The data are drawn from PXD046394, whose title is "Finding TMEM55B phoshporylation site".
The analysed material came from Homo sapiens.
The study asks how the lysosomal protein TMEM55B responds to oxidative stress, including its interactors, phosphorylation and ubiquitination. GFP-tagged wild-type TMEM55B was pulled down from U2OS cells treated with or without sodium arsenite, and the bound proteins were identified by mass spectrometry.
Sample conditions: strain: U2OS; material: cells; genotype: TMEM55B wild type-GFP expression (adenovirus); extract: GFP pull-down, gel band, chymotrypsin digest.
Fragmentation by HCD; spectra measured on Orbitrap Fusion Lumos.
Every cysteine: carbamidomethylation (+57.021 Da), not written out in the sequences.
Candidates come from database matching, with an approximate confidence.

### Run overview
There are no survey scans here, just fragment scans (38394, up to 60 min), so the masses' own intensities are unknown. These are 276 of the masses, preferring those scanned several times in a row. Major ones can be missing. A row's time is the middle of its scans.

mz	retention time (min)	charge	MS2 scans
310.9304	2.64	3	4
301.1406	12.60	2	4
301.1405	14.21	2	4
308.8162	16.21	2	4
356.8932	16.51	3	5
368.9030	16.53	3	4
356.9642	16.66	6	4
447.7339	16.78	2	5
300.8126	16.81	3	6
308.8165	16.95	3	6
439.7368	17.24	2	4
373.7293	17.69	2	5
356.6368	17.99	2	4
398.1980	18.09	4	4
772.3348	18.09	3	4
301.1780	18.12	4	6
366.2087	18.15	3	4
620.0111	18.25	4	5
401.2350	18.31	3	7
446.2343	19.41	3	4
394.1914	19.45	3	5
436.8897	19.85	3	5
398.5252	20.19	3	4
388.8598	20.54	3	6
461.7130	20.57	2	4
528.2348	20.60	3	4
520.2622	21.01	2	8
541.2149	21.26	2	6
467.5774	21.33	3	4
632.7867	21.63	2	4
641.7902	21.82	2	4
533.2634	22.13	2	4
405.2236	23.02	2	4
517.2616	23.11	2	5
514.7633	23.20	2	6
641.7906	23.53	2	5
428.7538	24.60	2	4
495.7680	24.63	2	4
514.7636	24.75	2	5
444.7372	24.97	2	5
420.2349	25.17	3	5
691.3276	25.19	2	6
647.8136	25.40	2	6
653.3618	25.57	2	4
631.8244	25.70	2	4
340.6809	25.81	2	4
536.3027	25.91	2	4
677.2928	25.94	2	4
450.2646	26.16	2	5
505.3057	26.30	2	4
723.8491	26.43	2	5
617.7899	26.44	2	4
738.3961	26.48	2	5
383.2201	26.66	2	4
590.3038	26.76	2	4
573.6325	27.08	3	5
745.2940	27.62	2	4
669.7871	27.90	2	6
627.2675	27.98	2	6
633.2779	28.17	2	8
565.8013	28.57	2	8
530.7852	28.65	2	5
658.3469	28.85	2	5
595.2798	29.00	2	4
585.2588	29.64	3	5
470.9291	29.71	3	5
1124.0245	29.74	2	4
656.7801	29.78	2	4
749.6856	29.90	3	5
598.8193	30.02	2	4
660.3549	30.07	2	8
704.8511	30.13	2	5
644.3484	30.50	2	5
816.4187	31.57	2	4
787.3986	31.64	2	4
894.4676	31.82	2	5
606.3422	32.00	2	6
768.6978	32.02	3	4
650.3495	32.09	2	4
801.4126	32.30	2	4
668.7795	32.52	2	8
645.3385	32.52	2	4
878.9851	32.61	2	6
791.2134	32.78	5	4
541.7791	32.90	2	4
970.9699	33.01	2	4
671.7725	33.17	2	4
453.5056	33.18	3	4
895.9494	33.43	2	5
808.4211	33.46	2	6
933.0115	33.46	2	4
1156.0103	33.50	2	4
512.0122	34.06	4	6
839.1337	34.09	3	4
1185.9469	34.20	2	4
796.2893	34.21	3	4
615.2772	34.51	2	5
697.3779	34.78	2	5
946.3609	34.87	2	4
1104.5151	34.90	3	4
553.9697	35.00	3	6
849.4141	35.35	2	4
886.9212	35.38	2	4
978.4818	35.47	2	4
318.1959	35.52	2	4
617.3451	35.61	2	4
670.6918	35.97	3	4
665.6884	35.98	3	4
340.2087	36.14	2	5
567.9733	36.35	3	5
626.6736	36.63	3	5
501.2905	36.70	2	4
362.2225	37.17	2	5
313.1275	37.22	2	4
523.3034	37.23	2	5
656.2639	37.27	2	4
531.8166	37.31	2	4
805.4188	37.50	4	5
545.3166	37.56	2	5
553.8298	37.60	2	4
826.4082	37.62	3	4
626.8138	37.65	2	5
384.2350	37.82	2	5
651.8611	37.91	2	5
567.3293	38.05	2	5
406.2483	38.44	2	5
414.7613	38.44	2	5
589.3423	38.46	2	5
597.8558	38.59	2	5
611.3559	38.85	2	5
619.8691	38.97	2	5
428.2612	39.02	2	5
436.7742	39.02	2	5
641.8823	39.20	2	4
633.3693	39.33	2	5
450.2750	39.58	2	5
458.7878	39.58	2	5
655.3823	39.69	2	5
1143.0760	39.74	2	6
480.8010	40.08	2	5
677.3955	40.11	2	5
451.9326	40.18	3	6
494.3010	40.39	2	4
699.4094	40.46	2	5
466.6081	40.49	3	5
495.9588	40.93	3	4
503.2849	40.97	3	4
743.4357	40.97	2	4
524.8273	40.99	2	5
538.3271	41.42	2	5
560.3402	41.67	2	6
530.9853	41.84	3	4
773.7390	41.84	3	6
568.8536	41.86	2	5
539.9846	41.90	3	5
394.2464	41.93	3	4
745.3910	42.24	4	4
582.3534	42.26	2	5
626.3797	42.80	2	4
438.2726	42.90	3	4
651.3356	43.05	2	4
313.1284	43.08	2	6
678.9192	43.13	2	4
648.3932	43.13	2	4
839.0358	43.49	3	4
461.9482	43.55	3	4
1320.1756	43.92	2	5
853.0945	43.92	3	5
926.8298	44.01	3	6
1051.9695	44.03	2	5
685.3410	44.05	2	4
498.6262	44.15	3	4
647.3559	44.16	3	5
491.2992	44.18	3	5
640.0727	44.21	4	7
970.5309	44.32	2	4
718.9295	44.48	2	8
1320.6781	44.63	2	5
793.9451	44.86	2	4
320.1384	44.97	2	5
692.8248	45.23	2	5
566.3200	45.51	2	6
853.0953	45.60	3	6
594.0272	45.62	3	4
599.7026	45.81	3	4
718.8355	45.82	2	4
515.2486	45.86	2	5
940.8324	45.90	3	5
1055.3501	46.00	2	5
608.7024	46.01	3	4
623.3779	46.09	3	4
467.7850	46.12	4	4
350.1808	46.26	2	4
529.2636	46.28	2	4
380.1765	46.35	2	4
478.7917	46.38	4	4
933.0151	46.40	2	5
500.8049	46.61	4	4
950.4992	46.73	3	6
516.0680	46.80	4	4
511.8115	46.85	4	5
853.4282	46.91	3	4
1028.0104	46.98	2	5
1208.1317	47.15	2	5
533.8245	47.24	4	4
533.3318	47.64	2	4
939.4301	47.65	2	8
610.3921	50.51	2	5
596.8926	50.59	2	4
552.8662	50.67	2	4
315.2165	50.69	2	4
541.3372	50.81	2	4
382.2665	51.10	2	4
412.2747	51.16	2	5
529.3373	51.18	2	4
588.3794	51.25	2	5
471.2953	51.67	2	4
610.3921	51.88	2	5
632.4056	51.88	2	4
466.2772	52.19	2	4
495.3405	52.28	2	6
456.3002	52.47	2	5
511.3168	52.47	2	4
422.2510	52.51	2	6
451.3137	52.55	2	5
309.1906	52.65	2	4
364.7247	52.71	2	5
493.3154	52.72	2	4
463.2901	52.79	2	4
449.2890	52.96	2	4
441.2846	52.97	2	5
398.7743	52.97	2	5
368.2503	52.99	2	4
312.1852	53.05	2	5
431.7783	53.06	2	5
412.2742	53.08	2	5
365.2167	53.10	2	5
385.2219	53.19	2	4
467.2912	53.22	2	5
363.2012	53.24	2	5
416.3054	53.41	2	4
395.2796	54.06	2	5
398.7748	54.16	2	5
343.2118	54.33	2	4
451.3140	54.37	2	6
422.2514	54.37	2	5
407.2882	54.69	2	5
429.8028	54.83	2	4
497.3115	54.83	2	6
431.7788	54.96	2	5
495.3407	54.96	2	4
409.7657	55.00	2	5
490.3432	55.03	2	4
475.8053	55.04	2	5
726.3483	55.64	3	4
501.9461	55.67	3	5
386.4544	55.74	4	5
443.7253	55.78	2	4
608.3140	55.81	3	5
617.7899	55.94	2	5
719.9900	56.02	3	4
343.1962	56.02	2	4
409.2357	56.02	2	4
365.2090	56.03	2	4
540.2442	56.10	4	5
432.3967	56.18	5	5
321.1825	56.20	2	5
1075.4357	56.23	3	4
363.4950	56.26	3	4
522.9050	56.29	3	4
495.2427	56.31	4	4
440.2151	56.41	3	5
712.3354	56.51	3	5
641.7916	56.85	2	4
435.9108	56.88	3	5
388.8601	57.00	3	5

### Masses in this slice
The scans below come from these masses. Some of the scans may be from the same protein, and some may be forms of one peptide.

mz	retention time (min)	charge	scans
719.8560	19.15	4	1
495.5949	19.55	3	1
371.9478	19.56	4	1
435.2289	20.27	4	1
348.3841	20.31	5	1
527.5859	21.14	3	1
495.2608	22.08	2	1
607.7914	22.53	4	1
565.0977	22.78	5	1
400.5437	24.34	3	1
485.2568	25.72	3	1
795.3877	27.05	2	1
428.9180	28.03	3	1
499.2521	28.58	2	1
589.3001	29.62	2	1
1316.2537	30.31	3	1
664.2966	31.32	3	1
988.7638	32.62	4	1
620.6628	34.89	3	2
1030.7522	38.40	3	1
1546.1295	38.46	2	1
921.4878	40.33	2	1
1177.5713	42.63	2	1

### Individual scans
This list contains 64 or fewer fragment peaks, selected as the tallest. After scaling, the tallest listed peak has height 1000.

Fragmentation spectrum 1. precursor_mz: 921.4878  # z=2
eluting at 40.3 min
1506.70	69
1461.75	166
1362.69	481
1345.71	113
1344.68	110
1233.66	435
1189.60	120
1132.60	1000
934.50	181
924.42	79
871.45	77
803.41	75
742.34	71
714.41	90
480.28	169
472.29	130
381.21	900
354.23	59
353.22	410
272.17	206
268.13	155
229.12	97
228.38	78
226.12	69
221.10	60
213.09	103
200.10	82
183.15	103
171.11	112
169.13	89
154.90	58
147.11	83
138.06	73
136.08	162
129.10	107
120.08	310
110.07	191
Matched peaks: 272.17 y2+ +PR | 472.29 y4+ +SL | 714.41 y6+ +IE | 934.50 y8+ +GY | 1132.60 y10+ +PT | 1233.66 y11+ +T | 1362.69 y12+ +E | 1461.75 y13+ +V | 268.13 b3+ +LD[-18.0106]G | 381.21 b4+ +L | 480.28 b5+ +V | 1344.68 y12-H2O+ | 353.22 a4+ | 171.11 int. GL | 229.12 int. VE | 136.08 Y immonium
What it could be:
- LD[-18.0106]GLVETPTGYIESLPR (70%)
- another sequence or form (30%)

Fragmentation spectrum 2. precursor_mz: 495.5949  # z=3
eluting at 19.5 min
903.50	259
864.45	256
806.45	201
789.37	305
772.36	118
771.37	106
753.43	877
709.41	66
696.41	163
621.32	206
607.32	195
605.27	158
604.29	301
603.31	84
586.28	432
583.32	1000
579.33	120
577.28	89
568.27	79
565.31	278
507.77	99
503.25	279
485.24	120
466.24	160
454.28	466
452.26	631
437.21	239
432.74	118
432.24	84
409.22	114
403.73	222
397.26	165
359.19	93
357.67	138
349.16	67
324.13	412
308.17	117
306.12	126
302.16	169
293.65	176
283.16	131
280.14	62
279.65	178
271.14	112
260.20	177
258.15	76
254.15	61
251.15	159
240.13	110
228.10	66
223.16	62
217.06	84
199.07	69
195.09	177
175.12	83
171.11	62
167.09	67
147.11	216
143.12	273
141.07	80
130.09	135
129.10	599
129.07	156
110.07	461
Matched peaks: 147.11 y1+ +K | 260.20 y2+ +L | 397.26 y3+ +H | 454.28 y4+ +G | 583.32 y5+ +E | 696.41 y6+ +I | 753.43 y7+ +G | 258.15 b2+ +KE | 359.19 b3+ +T | 503.25 b5+ +SG | 604.29 b6+ +T | 789.37 b8+ +QG | 129.10 y1-H2O+ | 130.09 y1-NH3+ | 565.31 y5-H2O+ | 283.16 y5-H2O++ | 864.45 y8-NH3+ | 432.24 y8-H2O++ | 432.74 y8-NH3++ | 240.13 b2-H2O+ | 485.24 b5-H2O+ | 586.28 b6-H2O+ | 293.65 b6-H2O++ | 357.67 b7-H2O++ | 771.37 b8-H2O+ | 143.12 int. GI-CO | 167.09 int. GH-CO | 171.11 int. GI | 195.09 int. GH | 223.16 int. HL-CO | 251.15 int. HL | 306.12 int. EGH-H2O | 308.17 int. GHL | 324.13 int. EGH | 437.21 int. IEGH | 110.07 H immonium
What it could be:
- KETSGTQGIEGHLK (99%)

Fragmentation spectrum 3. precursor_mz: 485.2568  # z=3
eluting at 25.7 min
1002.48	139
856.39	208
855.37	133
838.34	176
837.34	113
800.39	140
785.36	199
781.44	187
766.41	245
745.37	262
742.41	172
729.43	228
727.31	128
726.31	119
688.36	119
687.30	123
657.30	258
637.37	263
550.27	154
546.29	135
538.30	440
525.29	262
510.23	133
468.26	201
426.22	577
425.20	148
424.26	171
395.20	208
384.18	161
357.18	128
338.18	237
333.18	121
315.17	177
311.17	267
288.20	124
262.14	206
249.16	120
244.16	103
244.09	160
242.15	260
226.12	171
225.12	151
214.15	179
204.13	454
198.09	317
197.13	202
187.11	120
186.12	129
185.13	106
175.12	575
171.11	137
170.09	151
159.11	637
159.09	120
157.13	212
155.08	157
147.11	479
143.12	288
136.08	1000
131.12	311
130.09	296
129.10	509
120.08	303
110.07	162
Matched peaks: 175.12 y1+ +R | 426.22 y4+ +GGH | 525.29 y5+ +V | 688.36 y6+ +Y | 745.37 y7+ +G | 1002.48 y10+ +GAE | 550.27 y11++ +P | 242.15 b2+ +QL | 766.41 b8+ | 225.12 b2-NH3+ | 214.15 a2+ | 226.12 int. PGA | 110.07 H immonium | 136.08 Y immonium
What it could be:
- QLLPGAEGYVGGHR (99%)

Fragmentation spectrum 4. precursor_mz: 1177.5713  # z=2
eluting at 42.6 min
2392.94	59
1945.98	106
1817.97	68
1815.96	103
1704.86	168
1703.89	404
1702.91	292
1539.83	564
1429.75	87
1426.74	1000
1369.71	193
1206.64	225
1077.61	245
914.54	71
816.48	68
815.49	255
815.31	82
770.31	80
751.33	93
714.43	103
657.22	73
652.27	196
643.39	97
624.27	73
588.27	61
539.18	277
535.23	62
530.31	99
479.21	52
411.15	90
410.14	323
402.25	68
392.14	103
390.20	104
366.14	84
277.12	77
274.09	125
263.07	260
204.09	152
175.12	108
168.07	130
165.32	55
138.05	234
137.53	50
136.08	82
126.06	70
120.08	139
Matched peaks: 175.12 y1+ +R | 402.25 y3+ +NL | 530.31 y4+ +Q | 643.39 y5+ +L | 714.43 y6+ +A | 914.54 y8+ +VT | 1077.61 y9+ +Y | 1206.64 y10+ +E | 1369.71 y11+ +Y | 1426.74 y12+ +G | 1539.83 y13+ +L | 1702.91 y14+ +Y | 1815.96 y15+ +L | 263.07 b2+ +M[+15.9949]D | 410.14 b3+ +F | 539.18 b4+ +E | 652.27 b5+ +L | 588.27 b5-CH4SO+ | 751.33 b6-CH4SO+ | 624.27 a5+ | 277.12 int. FE | 390.20 int. FEL | 120.08 F immonium | 136.08 Y immonium
What it could be:
- M[+15.9949]DFELYLGYEYVTALQNLR (99%)

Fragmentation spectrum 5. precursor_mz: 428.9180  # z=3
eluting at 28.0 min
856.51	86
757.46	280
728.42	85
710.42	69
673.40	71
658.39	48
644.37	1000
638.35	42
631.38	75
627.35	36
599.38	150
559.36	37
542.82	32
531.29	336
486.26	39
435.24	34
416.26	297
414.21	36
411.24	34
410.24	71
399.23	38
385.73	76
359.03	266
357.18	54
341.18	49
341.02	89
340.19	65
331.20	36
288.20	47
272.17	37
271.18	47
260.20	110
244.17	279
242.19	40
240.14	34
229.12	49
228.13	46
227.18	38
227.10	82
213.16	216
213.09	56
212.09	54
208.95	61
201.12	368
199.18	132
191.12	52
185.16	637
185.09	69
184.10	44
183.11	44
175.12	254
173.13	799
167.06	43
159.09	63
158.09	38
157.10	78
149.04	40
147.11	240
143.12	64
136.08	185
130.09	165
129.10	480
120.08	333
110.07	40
Matched peaks: 147.11 y1+ +K | 260.20 y2+ +L | 599.38 y5+ +PEI | 728.42 y6+ +E | 856.51 y7+ +K | 542.82 y9++ +DI | 201.12 b2+ +SL | 129.10 y1-H2O+ | 130.09 y1-NH3+ | 242.19 y2-H2O+ | 183.11 b2-H2O+ | 173.13 a2+ | 340.19 int. PEI | 486.26 int. DIKE
What it could be:
- SLDIKEPEILK (99%)

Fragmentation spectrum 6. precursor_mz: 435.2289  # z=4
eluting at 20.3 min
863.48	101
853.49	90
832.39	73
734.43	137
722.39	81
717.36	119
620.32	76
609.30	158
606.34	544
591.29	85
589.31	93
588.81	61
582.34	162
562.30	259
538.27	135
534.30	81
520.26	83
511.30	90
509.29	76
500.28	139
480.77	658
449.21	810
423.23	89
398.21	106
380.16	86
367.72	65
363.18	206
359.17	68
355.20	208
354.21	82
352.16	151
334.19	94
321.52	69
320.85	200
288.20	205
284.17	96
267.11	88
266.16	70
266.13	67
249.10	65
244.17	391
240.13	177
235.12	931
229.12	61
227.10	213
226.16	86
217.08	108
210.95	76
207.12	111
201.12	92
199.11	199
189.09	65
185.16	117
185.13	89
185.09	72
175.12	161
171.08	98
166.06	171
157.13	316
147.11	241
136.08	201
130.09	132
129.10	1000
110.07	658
Matched peaks: 147.11 y1+ +K | 244.17 y2+ +P | 509.29 y4+ +HQ | 606.34 y5+ +P | 734.43 y6+ +K | 367.72 y6++ | 863.48 y7+ +E | 480.77 y8++ +P | 320.85 y8+++ | 588.81 y10++ +TD | 235.12 b2+ +PH | 334.19 b3+ +V | 449.21 b4+ +D | 562.30 b5+ +I | 129.10 y1-H2O+ | 130.09 y1-NH3+ | 226.16 y2-H2O+ | 354.21 y3-H2O+ | 355.20 y3-NH3+ | 589.31 y5-NH3+ | 423.23 y7-H2O++ | 207.12 a2+ | 534.30 a5+ | 189.09 int. TD-CO | 199.11 int. PE-CO | 201.12 int. DI-CO | 217.08 int. TD | 227.10 int. PE | 229.12 int. DI | 266.13 int. HQ | 352.16 int. HVD | 363.18 int. PHQ | 110.07 H immonium
What it could be:
- PHVDITDPEKPHQPK (99%)

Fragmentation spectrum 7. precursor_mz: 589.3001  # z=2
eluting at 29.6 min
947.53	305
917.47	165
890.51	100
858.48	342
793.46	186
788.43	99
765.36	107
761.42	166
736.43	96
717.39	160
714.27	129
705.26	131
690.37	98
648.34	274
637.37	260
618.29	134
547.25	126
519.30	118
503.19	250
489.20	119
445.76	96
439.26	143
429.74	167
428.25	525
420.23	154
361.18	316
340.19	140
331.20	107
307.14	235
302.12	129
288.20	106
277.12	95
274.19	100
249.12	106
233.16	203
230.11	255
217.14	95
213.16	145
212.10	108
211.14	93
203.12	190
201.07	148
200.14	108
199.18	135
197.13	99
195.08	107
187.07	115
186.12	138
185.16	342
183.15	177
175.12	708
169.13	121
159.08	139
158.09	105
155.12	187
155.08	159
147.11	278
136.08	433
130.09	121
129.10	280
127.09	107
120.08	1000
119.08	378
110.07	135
Matched peaks: 147.11 y1+ +K | 307.14 y2+ +C | 420.23 y3+ +L | 519.30 y4+ +V | 648.34 y5+ +E | 761.42 y6+ +I | 858.48 y7+ +P | 429.74 y7++ | 129.10 y1-H2O+ | 130.09 y1-NH3+ | 201.07 b2-H2O+ | 302.12 b3-H2O+
What it could be:
- MSTPIEVLCK (99%)

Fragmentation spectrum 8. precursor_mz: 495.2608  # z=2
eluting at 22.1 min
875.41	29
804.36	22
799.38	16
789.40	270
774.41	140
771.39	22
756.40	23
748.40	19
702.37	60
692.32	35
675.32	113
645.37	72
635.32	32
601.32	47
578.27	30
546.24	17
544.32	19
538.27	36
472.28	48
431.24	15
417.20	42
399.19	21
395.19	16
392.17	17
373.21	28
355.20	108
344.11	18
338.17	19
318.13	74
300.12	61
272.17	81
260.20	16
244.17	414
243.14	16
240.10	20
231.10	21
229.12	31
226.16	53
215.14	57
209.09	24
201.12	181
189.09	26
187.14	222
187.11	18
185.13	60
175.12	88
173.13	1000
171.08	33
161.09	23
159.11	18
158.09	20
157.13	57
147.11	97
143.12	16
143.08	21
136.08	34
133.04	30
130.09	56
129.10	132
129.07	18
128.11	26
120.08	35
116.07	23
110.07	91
Matched peaks: 147.11 y1+ +K | 244.17 y2+ +P | 373.21 y3+ +E | 472.28 y4+ +V | 601.32 y5+ +E | 702.37 y6+ +T | 789.40 y7+ +S | 201.12 b2+ +SL | 129.10 y1-H2O+ | 130.09 y1-NH3+ | 226.16 y2-H2O+ | 355.20 y3-H2O+ | 771.39 y7-H2O+ | 173.13 a2+ | 161.09 int. ST-CO | 171.08 int. ST-H2O | 189.09 int. ST | 229.12 int. EV | 231.10 int. TE | 300.12 int. STE-H2O | 318.13 int. STE | 417.20 int. STEV
What it could be:
- SLSTEVEPK (99%)

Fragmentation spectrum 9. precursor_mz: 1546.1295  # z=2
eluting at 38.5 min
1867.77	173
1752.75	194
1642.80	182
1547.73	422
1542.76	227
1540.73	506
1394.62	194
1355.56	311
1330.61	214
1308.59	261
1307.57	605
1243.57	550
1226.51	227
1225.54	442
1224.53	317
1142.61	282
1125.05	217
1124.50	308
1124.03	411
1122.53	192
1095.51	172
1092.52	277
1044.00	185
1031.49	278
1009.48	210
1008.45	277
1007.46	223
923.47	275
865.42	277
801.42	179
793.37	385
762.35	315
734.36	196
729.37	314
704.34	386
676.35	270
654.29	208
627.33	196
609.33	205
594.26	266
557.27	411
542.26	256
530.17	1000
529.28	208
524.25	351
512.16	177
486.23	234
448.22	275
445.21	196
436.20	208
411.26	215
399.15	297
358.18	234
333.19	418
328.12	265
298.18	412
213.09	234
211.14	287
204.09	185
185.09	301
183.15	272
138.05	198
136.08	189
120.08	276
Matched peaks: 333.19 y2+ +WK | 448.22 y3+ +D | 1007.46 y8+ | 1224.53 y10+ +GC | 1355.56 y11+ +M | 120.08 F immonium | 1225.54 y10+ iso1
What it could be:
- SEPDDSDPFSFDGPEIMGCTGCQIDWK isolated at M+1 (60%)
- another sequence or form (40%)

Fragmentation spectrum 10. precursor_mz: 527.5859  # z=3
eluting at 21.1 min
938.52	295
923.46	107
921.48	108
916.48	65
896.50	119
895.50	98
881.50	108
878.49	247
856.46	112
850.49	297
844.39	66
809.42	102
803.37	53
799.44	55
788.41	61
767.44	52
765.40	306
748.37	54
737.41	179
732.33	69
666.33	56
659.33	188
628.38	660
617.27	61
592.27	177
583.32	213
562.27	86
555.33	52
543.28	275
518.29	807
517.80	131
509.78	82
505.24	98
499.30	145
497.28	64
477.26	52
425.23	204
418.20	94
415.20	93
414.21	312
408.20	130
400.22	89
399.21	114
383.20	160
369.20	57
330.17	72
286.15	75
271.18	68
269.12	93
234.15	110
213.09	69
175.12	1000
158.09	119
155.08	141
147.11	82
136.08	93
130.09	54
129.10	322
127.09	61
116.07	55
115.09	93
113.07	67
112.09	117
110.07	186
Matched peaks: 147.11 y1+ +K | 234.15 y2+ +S | 543.28 y5+ +PPD | 921.48 y8+ +SYK | 129.10 y1-H2O+ | 130.09 y1-NH3+ | 136.08 Y immonium
What it could be:
- QESDTVSYKPPDSK (90%)

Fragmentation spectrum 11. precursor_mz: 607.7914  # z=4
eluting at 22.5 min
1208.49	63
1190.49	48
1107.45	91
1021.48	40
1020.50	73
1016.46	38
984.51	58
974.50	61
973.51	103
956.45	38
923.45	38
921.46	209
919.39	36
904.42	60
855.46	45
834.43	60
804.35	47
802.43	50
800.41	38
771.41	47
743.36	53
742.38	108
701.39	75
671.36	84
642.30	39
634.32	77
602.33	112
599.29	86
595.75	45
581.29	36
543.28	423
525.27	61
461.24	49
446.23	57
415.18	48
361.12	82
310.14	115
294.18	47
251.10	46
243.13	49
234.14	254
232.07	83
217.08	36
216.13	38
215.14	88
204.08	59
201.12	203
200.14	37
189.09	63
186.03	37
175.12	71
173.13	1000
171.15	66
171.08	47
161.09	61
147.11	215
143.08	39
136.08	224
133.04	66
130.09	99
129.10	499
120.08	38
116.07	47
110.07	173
Compared with scan 10, this peptide measures about 847.40 Da heavier. Shared peaks include scan 10's y1+, y2+, y5+ and y8+.
Matched peaks: 147.11 y1+ +K | 234.14 y2+ +S | 446.23 y4+ +PD | 543.28 y5+ +P | 671.36 y6+ +K | 834.43 y7+ +Y | 921.46 y8+ +S | 461.24 y8++ | 642.30 y17+++ | 1020.50 y18++ +D | 743.36 y20+++ +ST | 201.12 b2+ +SL | 129.10 y1-H2O+ | 130.09 y1-NH3+ | 216.13 y2-H2O+ | 525.27 y5-H2O+ | 173.13 a2+ | 161.09 int. ST-CO | 171.08 int. ST-H2O | 189.09 int. ST | 217.08 int. TD | 251.10 int. SY | 310.14 int. PPD | 136.08 Y immonium
What it could be:
- SLSTDTSRQESDTVSYKPPDSK (90%)

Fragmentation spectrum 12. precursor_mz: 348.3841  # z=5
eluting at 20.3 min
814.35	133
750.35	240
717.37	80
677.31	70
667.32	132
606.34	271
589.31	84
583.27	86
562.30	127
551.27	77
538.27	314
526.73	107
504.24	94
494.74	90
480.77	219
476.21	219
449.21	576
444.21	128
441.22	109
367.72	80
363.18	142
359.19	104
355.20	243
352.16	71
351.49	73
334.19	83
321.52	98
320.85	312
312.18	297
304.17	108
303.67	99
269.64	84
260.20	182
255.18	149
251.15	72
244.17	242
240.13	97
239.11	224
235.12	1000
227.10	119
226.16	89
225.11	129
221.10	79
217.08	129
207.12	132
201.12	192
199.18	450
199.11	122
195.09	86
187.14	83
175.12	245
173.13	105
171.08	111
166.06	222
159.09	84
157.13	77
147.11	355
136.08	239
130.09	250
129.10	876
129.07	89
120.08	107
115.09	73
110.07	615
The same neutral mass as scan 6, at another charge and at about the same time. Recurring here: scan 6's b4+, b5+, y1+, y2+, y5+, y6++, y8++ and y8+++.
Matched peaks: 147.11 y1+ +K | 244.17 y2+ +P | 606.34 y5+ +PHQ | 303.67 y5++ | 367.72 y6++ +K | 480.77 y8++ +PE | 320.85 y8+++ | 538.27 y9++ +D | 359.19 y9+++ | 235.12 b2+ +PH | 334.19 b3+ +V | 449.21 b4+ +D | 225.11 b4++ | 562.30 b5+ +I | 129.10 y1-H2O+ | 130.09 y1-NH3+ | 226.16 y2-H2O+ | 355.20 y3-NH3+ | 589.31 y5-NH3+ | 207.12 a2+ | 199.11 int. PE-CO | 217.08 int. TD | 227.10 int. PE | 352.16 int. HVD | 363.18 int. PHQ | 110.07 H immonium
What it could be:
- PHVDITDPEKPHQPK (99%)

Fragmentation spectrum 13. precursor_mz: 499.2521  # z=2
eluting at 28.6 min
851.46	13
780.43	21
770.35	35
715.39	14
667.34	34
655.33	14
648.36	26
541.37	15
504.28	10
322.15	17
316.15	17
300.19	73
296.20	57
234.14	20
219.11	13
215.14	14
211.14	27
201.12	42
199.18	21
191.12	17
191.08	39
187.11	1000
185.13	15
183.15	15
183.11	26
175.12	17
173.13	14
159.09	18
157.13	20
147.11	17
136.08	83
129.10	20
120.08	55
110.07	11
Matched peaks: 147.11 y1+ +K | 234.14 y2+ +S | 648.36 y6+ | 129.10 y1-H2O+ | 215.14 y4-NH3++ | 322.15 a2+ | 136.08 Y immonium | 159.09 W immonium
What it could be:
- YWSDLVSK (90%)
Further peaks fit a co-eluting peptide: FAIYETVR, charge 2, m/z 499.77; its peaks: 175.12 y1+ | 219.11 b2+ | 504.28 y4+ | 667.34 y5+ | 780.43 y6+ | 851.46 y7+

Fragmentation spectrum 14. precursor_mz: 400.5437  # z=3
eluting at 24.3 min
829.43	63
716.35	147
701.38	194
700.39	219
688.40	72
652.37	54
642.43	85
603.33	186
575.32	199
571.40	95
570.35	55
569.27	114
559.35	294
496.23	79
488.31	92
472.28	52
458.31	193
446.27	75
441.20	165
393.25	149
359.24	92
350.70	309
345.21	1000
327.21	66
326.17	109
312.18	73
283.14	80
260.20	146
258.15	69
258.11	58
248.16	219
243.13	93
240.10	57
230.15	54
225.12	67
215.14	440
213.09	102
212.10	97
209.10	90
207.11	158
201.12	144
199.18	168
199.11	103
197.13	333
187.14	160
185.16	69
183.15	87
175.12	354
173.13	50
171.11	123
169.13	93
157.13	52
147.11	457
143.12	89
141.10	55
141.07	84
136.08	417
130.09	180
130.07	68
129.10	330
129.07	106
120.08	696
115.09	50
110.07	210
Matched peaks: 147.11 y1+ +K | 260.20 y2+ +L | 488.31 y4+ +LD | 603.33 y5+ +D | 700.39 y6+ +P | 350.70 y6++ | 129.10 y1-H2O+ | 130.09 y1-NH3+
What it could be:
- DDVVAPDLDLK (99%)

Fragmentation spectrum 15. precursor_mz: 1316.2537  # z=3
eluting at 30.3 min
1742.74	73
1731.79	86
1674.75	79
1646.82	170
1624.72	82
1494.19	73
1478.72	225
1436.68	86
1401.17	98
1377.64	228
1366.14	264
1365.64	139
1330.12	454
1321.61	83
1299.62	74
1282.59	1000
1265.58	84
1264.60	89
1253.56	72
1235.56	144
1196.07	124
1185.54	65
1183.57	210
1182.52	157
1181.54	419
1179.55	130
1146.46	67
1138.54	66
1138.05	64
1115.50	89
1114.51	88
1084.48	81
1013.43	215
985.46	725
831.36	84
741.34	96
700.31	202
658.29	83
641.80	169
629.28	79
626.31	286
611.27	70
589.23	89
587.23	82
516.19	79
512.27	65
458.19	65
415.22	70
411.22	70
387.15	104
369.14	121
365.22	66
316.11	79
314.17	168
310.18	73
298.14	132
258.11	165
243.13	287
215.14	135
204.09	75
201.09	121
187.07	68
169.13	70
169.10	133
Matched peaks: 310.18 y2+ +YK | 411.22 y3+ +T | 512.27 y4+ +T | 626.31 y5+ +N | 741.34 y6+ +D | 985.46 y8+ +PF | 1114.51 y9+ +E | 1185.54 y10+ +A | 1282.59 y11+ +P | 641.80 y11++ | 1478.72 y13+ +PV | 1646.82 y15+ +PA | 1138.05 y21++ | 1330.12 y25++ | 1365.64 y26++ +A | 1401.17 y27++ +A | 1436.68 y28++ +A | 1494.19 y29++ +D | 243.13 b2+ +LE | 314.17 b3+ +A | 629.28 b6+ +EGE | 700.31 b7+ +A | 831.36 b8+ +M | 1146.46 b11+ +EDA | 1264.60 y11-H2O+ | 1265.58 y11-NH3+ | 1321.61 y25-NH3++ | 611.27 b6-H2O+ | 1013.43 b21-H2O++ | 215.14 a2+ | 169.10 int. AP | 187.07 int. EG | 201.09 int. EA | 258.11 int. QE | 298.14 int. EPA | 316.11 int. EGE | 365.22 int. PAPV | 387.15 int. EAEG | 1115.50 y9+ iso1 | 1366.14 y26++ iso1
What it could be:
- LEAEGEAMEDAAAPGDDRGGTQEPAPVPAEPFDNTTYK (99%)

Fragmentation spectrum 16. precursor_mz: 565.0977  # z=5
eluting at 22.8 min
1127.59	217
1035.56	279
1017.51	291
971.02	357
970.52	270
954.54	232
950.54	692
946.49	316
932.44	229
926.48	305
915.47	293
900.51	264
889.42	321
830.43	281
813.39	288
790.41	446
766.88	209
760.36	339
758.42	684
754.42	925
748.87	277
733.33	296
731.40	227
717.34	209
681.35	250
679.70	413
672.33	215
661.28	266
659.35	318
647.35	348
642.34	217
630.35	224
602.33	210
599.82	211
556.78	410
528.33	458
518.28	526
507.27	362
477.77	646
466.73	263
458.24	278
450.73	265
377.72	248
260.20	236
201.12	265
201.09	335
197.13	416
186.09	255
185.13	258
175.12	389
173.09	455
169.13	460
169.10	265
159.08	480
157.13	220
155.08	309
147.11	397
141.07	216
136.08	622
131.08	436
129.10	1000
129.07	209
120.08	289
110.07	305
Matched peaks: 147.11 y1+ +K | 528.33 y4+ +PQR | 754.42 y6+ +PE | 377.72 y6++ | 950.54 y8+ +PV | 970.52 y18++ | 647.35 y18+++ | 679.70 y19+++ +P | 201.09 b2+ +AE | 129.10 y1-H2O+ | 173.09 a2+ | 110.07 H immonium | 971.02 y18++ iso1
What it could be:
- AEGQLQASPPGAAEGHLEKPVPEPQRK (90%)

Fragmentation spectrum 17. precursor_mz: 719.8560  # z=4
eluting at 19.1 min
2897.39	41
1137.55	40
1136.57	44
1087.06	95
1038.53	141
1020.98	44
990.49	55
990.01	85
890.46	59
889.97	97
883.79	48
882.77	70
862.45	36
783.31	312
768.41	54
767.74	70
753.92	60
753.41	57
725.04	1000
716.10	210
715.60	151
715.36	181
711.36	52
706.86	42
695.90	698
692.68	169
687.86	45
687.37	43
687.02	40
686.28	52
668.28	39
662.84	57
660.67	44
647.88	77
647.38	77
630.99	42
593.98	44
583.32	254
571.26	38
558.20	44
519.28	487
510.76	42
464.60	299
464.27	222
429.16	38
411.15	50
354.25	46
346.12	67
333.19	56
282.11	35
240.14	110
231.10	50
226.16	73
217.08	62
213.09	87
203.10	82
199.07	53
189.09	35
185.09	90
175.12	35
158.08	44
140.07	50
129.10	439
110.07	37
Matched peaks: 175.12 y1+ +R | 333.19 y3+ +GT | 519.28 y9++ | 583.32 y10++ +K | 647.38 y11++ +K | 695.90 y12++ +P | 464.27 y12+++ | 753.41 y13++ +D | 889.97 y16++ +GSE | 990.01 y18++ +AE | 1038.53 y19++ +P | 692.68 y19+++ | 1087.06 y20++ +P | 725.04 y20+++ | 767.74 y21+++ +K | 882.77 y24+++ +SEE | 231.10 b2+ +ET | 571.26 b16+++ | 510.76 y9-NH3++ | 687.37 y12-NH3++ | 213.09 b2-H2O+ | 429.16 b4-H2O+ | 558.20 b5-H2O+ | 203.10 a2+ | 715.36 prec-H2O++++ | 715.60 prec-NH3++++ | 189.09 int. TS | 199.07 int. SE-H2O | 217.08 int. SE | 226.16 int. KP | 346.12 int. SEE | 354.25 int. PKK | 464.60 y12+++ iso1 | 647.88 y11++ iso1
What it could be:
- ETSEEKPPAEGSEDPKKPPRPQEGTR (99%)

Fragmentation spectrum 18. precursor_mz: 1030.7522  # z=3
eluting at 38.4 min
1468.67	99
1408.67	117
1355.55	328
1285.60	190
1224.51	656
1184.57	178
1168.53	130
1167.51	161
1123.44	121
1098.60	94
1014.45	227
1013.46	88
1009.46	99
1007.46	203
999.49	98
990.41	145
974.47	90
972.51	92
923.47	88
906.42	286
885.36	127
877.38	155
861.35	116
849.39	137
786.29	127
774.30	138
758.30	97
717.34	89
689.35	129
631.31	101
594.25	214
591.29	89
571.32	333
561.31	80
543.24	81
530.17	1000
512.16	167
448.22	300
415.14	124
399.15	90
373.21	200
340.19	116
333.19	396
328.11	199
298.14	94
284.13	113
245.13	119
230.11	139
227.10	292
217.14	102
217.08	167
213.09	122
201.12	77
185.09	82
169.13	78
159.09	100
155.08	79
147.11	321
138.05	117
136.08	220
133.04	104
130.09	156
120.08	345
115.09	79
Matched peaks: 147.11 y1+ +K | 333.19 y2+ +W | 448.22 y3+ +D | 561.31 y4+ +I | 689.35 y5+ +Q | 849.39 y6+ +C | 906.42 y7+ +G | 1007.46 y8+ +T | 1167.51 y9+ +C | 1224.51 y10+ +G | 1355.55 y11+ +M | 217.08 b2+ +SE | 130.09 y1-NH3+ | 284.13 int. GPE | 328.11 int. PDD | 340.19 int. PEI | 399.15 int. DGPE | 530.17 int. PDDSD | 594.25 int. PFSFD | 120.08 F immonium | 133.04 C(cam) immonium | 159.09 W immonium
What it could be:
- SEPDDSDPFSFDGPEIMGCTGCQIDWK (90%)

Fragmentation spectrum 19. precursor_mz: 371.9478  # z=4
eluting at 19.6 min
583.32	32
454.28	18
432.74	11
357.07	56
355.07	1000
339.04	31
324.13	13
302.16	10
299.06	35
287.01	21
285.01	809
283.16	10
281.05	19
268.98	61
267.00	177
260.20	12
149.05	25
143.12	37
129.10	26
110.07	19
The same neutral mass as scan 2, in a different charge state and at about the same time. Recurring here: scan 2's y2+, y4+ and y5+.
Matched peaks: 260.20 y2+ +LK | 454.28 y4+ +GH | 583.32 y5+ +E | 129.10 y1-H2O+ | 283.16 y5-H2O++ | 432.74 y8-NH3++ | 110.07 H immonium
What it could be:
- KETSGTQGIEGHLK (60%)
- another sequence or form (40%)

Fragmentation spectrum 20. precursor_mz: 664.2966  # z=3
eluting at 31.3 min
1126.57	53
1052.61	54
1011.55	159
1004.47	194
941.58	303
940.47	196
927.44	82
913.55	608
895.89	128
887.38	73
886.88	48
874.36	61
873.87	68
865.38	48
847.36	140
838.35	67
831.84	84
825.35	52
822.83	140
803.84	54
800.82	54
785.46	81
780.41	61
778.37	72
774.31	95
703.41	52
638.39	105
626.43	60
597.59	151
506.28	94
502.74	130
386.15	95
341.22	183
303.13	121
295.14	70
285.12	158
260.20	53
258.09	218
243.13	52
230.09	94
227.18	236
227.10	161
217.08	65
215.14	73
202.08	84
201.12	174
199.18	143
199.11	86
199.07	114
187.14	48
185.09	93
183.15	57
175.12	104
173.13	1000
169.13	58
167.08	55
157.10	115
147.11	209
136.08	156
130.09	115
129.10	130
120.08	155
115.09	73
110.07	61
Matched peaks: 147.11 y1+ +K | 803.84 y14++ | 847.36 y15++ +S | 895.89 y16++ +P | 597.59 y16+++ | 201.12 b2+ +SL | 129.10 y1-H2O+ | 130.09 y1-NH3+ | 303.13 y5-NH3++ | 838.35 y15-H2O++ | 886.88 y16-H2O++ | 173.13 a2+ | 887.38 y16-H2O++ iso1
What it could be:
- SLPSVETLGCTSVICSDK with a calcium ion in place of two protons (+37.947 Da); the site is not settled (40%)
- another sequence or form (60%)

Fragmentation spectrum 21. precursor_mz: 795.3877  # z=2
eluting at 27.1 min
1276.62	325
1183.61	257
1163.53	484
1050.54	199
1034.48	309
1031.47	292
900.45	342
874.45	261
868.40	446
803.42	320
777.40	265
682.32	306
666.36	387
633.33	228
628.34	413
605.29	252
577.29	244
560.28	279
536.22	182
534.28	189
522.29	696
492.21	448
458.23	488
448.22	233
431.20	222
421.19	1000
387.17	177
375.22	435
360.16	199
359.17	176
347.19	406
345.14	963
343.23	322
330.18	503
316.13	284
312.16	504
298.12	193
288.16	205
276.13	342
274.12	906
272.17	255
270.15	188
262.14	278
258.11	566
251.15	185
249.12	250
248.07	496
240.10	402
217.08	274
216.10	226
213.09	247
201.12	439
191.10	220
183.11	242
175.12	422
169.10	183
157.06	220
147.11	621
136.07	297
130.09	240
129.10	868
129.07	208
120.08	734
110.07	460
Matched peaks: 147.11 y1+ +K | 343.23 y3+ +PV | 628.34 y6+ +PGM | 900.45 y9+ +ASN | 248.07 b2+ +SC | 129.10 y1-H2O+ | 130.09 y1-NH3+
What it could be:
- SCLETVASNPGMPVK (90%)

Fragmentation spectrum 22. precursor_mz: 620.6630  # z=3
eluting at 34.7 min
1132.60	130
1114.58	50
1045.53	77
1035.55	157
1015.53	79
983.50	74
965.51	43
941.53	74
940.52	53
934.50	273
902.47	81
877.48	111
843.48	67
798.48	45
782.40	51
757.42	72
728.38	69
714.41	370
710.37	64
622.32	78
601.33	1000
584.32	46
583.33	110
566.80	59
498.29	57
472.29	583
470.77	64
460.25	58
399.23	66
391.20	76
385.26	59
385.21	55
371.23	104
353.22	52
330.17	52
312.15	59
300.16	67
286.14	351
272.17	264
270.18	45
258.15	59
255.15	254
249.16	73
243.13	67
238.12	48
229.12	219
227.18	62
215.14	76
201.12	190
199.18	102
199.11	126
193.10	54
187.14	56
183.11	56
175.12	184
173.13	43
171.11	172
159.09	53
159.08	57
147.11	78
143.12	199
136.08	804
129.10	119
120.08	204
Matched peaks: 175.12 y1+ +R | 272.17 y2+ +P | 385.26 y3+ +L | 472.29 y4+ +S | 601.33 y5+ +E | 714.41 y6+ +I | 877.48 y7+ +Y | 934.50 y8+ +G | 1035.55 y9+ +T | 1132.60 y10+ +P | 566.80 y10++ | 229.12 b2+ +LD | 286.14 b3+ +G | 399.23 b4+ +L | 498.29 b5+ +V | 728.38 b7+ +ET | 983.50 b10+ +PTG | 255.15 y2-NH3+ | 1114.58 y10-H2O+ | 710.37 b7-H2O+ | 201.12 a2+ | 258.15 a3+ | 371.23 a4+ | 143.12 int. GL-CO | 159.08 int. TG | 171.11 int. GL | 199.11 int. TP | 215.14 int. IE-CO | 243.13 int. IE | 300.16 int. TPT | 312.15 int. VET-H2O | 330.17 int. VET | 385.21 int. DGLV | 136.08 Y immonium
What it could be:
- LDGLVETPTGYIESLPR (99%)

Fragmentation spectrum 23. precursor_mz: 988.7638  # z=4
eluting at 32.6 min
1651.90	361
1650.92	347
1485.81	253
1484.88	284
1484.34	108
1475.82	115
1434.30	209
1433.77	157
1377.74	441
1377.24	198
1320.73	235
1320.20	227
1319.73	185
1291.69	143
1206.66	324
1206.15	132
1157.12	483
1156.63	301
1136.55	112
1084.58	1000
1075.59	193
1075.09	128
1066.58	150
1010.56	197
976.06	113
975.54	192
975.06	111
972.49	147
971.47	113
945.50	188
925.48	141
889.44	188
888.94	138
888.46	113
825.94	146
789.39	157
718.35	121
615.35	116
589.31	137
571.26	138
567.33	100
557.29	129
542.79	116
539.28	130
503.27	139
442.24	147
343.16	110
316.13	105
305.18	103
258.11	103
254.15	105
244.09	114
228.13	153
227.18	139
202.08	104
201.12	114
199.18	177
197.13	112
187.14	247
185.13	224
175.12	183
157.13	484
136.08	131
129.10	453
Matched peaks: 305.18 y3+ +GTK | 442.24 y4+ +H | 589.31 y5+ +F | 718.35 y6+ +E | 789.39 y7+ +A | 888.46 y8+ +V | 1084.58 y10+ +PV | 542.79 y10++ | 1650.92 y15+ | 825.94 y15++ | 975.06 y18++ +GLK | 1010.56 y19++ +A | 1075.09 y20++ +E | 1156.63 y21++ +Y | 1206.15 y22++ +V | 1319.73 y25++ +GGL | 1377.24 y26++ +D | 1433.77 y27++ +L | 185.13 b2+ +AI | 129.10 y1-H2O+ | 1066.58 y10-H2O+ | 254.15 b3-H2O+ | 157.13 a2+ | 228.13 int. GGL | 258.11 int. ADA | 316.13 int. SNN | 343.16 int. LDGG | 567.33 int. PNNLK | 136.08 Y immonium | 1075.59 y20++ iso1 | 1157.12 y21++ iso1 | 1206.66 y22++ iso1 | 1377.74 y26++ iso1
What it could be:
- AISNNEADAVTLDGGLVYEAGLKPNNLKPVVAEFHGTK (90%)

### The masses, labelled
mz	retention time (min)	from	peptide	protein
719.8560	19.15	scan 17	ETSEEKPPAEGSEDPKKPPRPQEGTR	TEX2
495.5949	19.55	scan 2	KETSGTQGIEGHLK	NDUFV3
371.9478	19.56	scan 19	KETSGTQGIEGHLK (uncertain)	NDUFV3, if the peptide is right
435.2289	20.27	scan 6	PHVDITDPEKPHQPK	NDUFV3
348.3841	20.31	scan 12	PHVDITDPEKPHQPK	NDUFV3
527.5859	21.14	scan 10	QESDTVSYKPPDSK	TEX2
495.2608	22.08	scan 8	SLSTEVEPK	TEX2
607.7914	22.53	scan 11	SLSTDTSRQESDTVSYKPPDSK	TEX2
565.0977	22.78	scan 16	AEGQLQASPPGAAEGHLEKPVPEPQRK	NDUFV3
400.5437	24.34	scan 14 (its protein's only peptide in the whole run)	DDVVAPDLDLK	TTN (rests on one peptide)
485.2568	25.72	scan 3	QLLPGAEGYVGGHR	TEX2
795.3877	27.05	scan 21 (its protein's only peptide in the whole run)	SCLETVASNPGMPVK	MASTL (rests on one peptide)
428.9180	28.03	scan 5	SLDIKEPEILK	TEX2
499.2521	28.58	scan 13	YWSDLVSK	TEX2
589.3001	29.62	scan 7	MSTPIEVLCK	CSNK1D (or a close relative)
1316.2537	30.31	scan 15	LEAEGEAMEDAAAPGDDRGGTQEPAPVPAEPFDNTTYK	NDUFV3
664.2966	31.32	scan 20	SLPSVETLGCTSVICSDK with a calcium ion in place of two protons (+37.947 Da); the site is not settled (only a guess)	ATP2A2 (or a close relative), if the peptide is right
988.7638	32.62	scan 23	AISNNEADAVTLDGGLVYEAGLKPNNLKPVVAEFHGTK	TF of Bos taurus, a contaminant
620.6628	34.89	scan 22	LDGLVETPTGYIESLPR	NAP1L1
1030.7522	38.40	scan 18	SEPDDSDPFSFDGPEIMGCTGCQIDWK	NAP1L1
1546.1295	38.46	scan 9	SEPDDSDPFSFDGPEIMGCTGCQIDWK isolated at M+1 (uncertain)	NAP1L1, if the peptide is right
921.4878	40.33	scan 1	LD[-18.0106]GLVETPTGYIESLPR (uncertain)	NAP1L1, if the peptide is right
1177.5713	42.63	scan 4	M[+15.9949]DFELYLGYEYVTALQNLR	TF of Bos taurus, a contaminant

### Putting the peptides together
- Scans 2, 6, 12, 15 and 16: 4 peptides of Isoform 2 of NADH dehydrogenase [ubiquinone] flavoprotein 3, mitochondrial (NDUFV3, P56181-2). These scans cover residues 214-228, 318-344, 352-365 and 400-437 of its 473 residues. Scan 19 may belong here too.
- Scans 3, 5, 8, 10, 11, 13 and 17: 7 peptides of Testis-expressed protein 2 (TEX2, Q8IWB9). These scans cover residues 194-202, 220-241, 538-548, 654-679, 840-847 and 970-983 of its 1127 residues.
- Scans 4 and 23: 2 peptides of Serotransferrin (TF, Q29443, Bos taurus), a common contaminant. These scans cover residues 69-106 and 332-350 of its 704 residues.
- Scans 18 and 22: 2 peptides of Nucleosome assembly protein 1-like 1 (NAP1L1, P55209). These scans cover residues 56-72 and 237-263 of its 391 residues. Scans 1 and 9 may belong here too.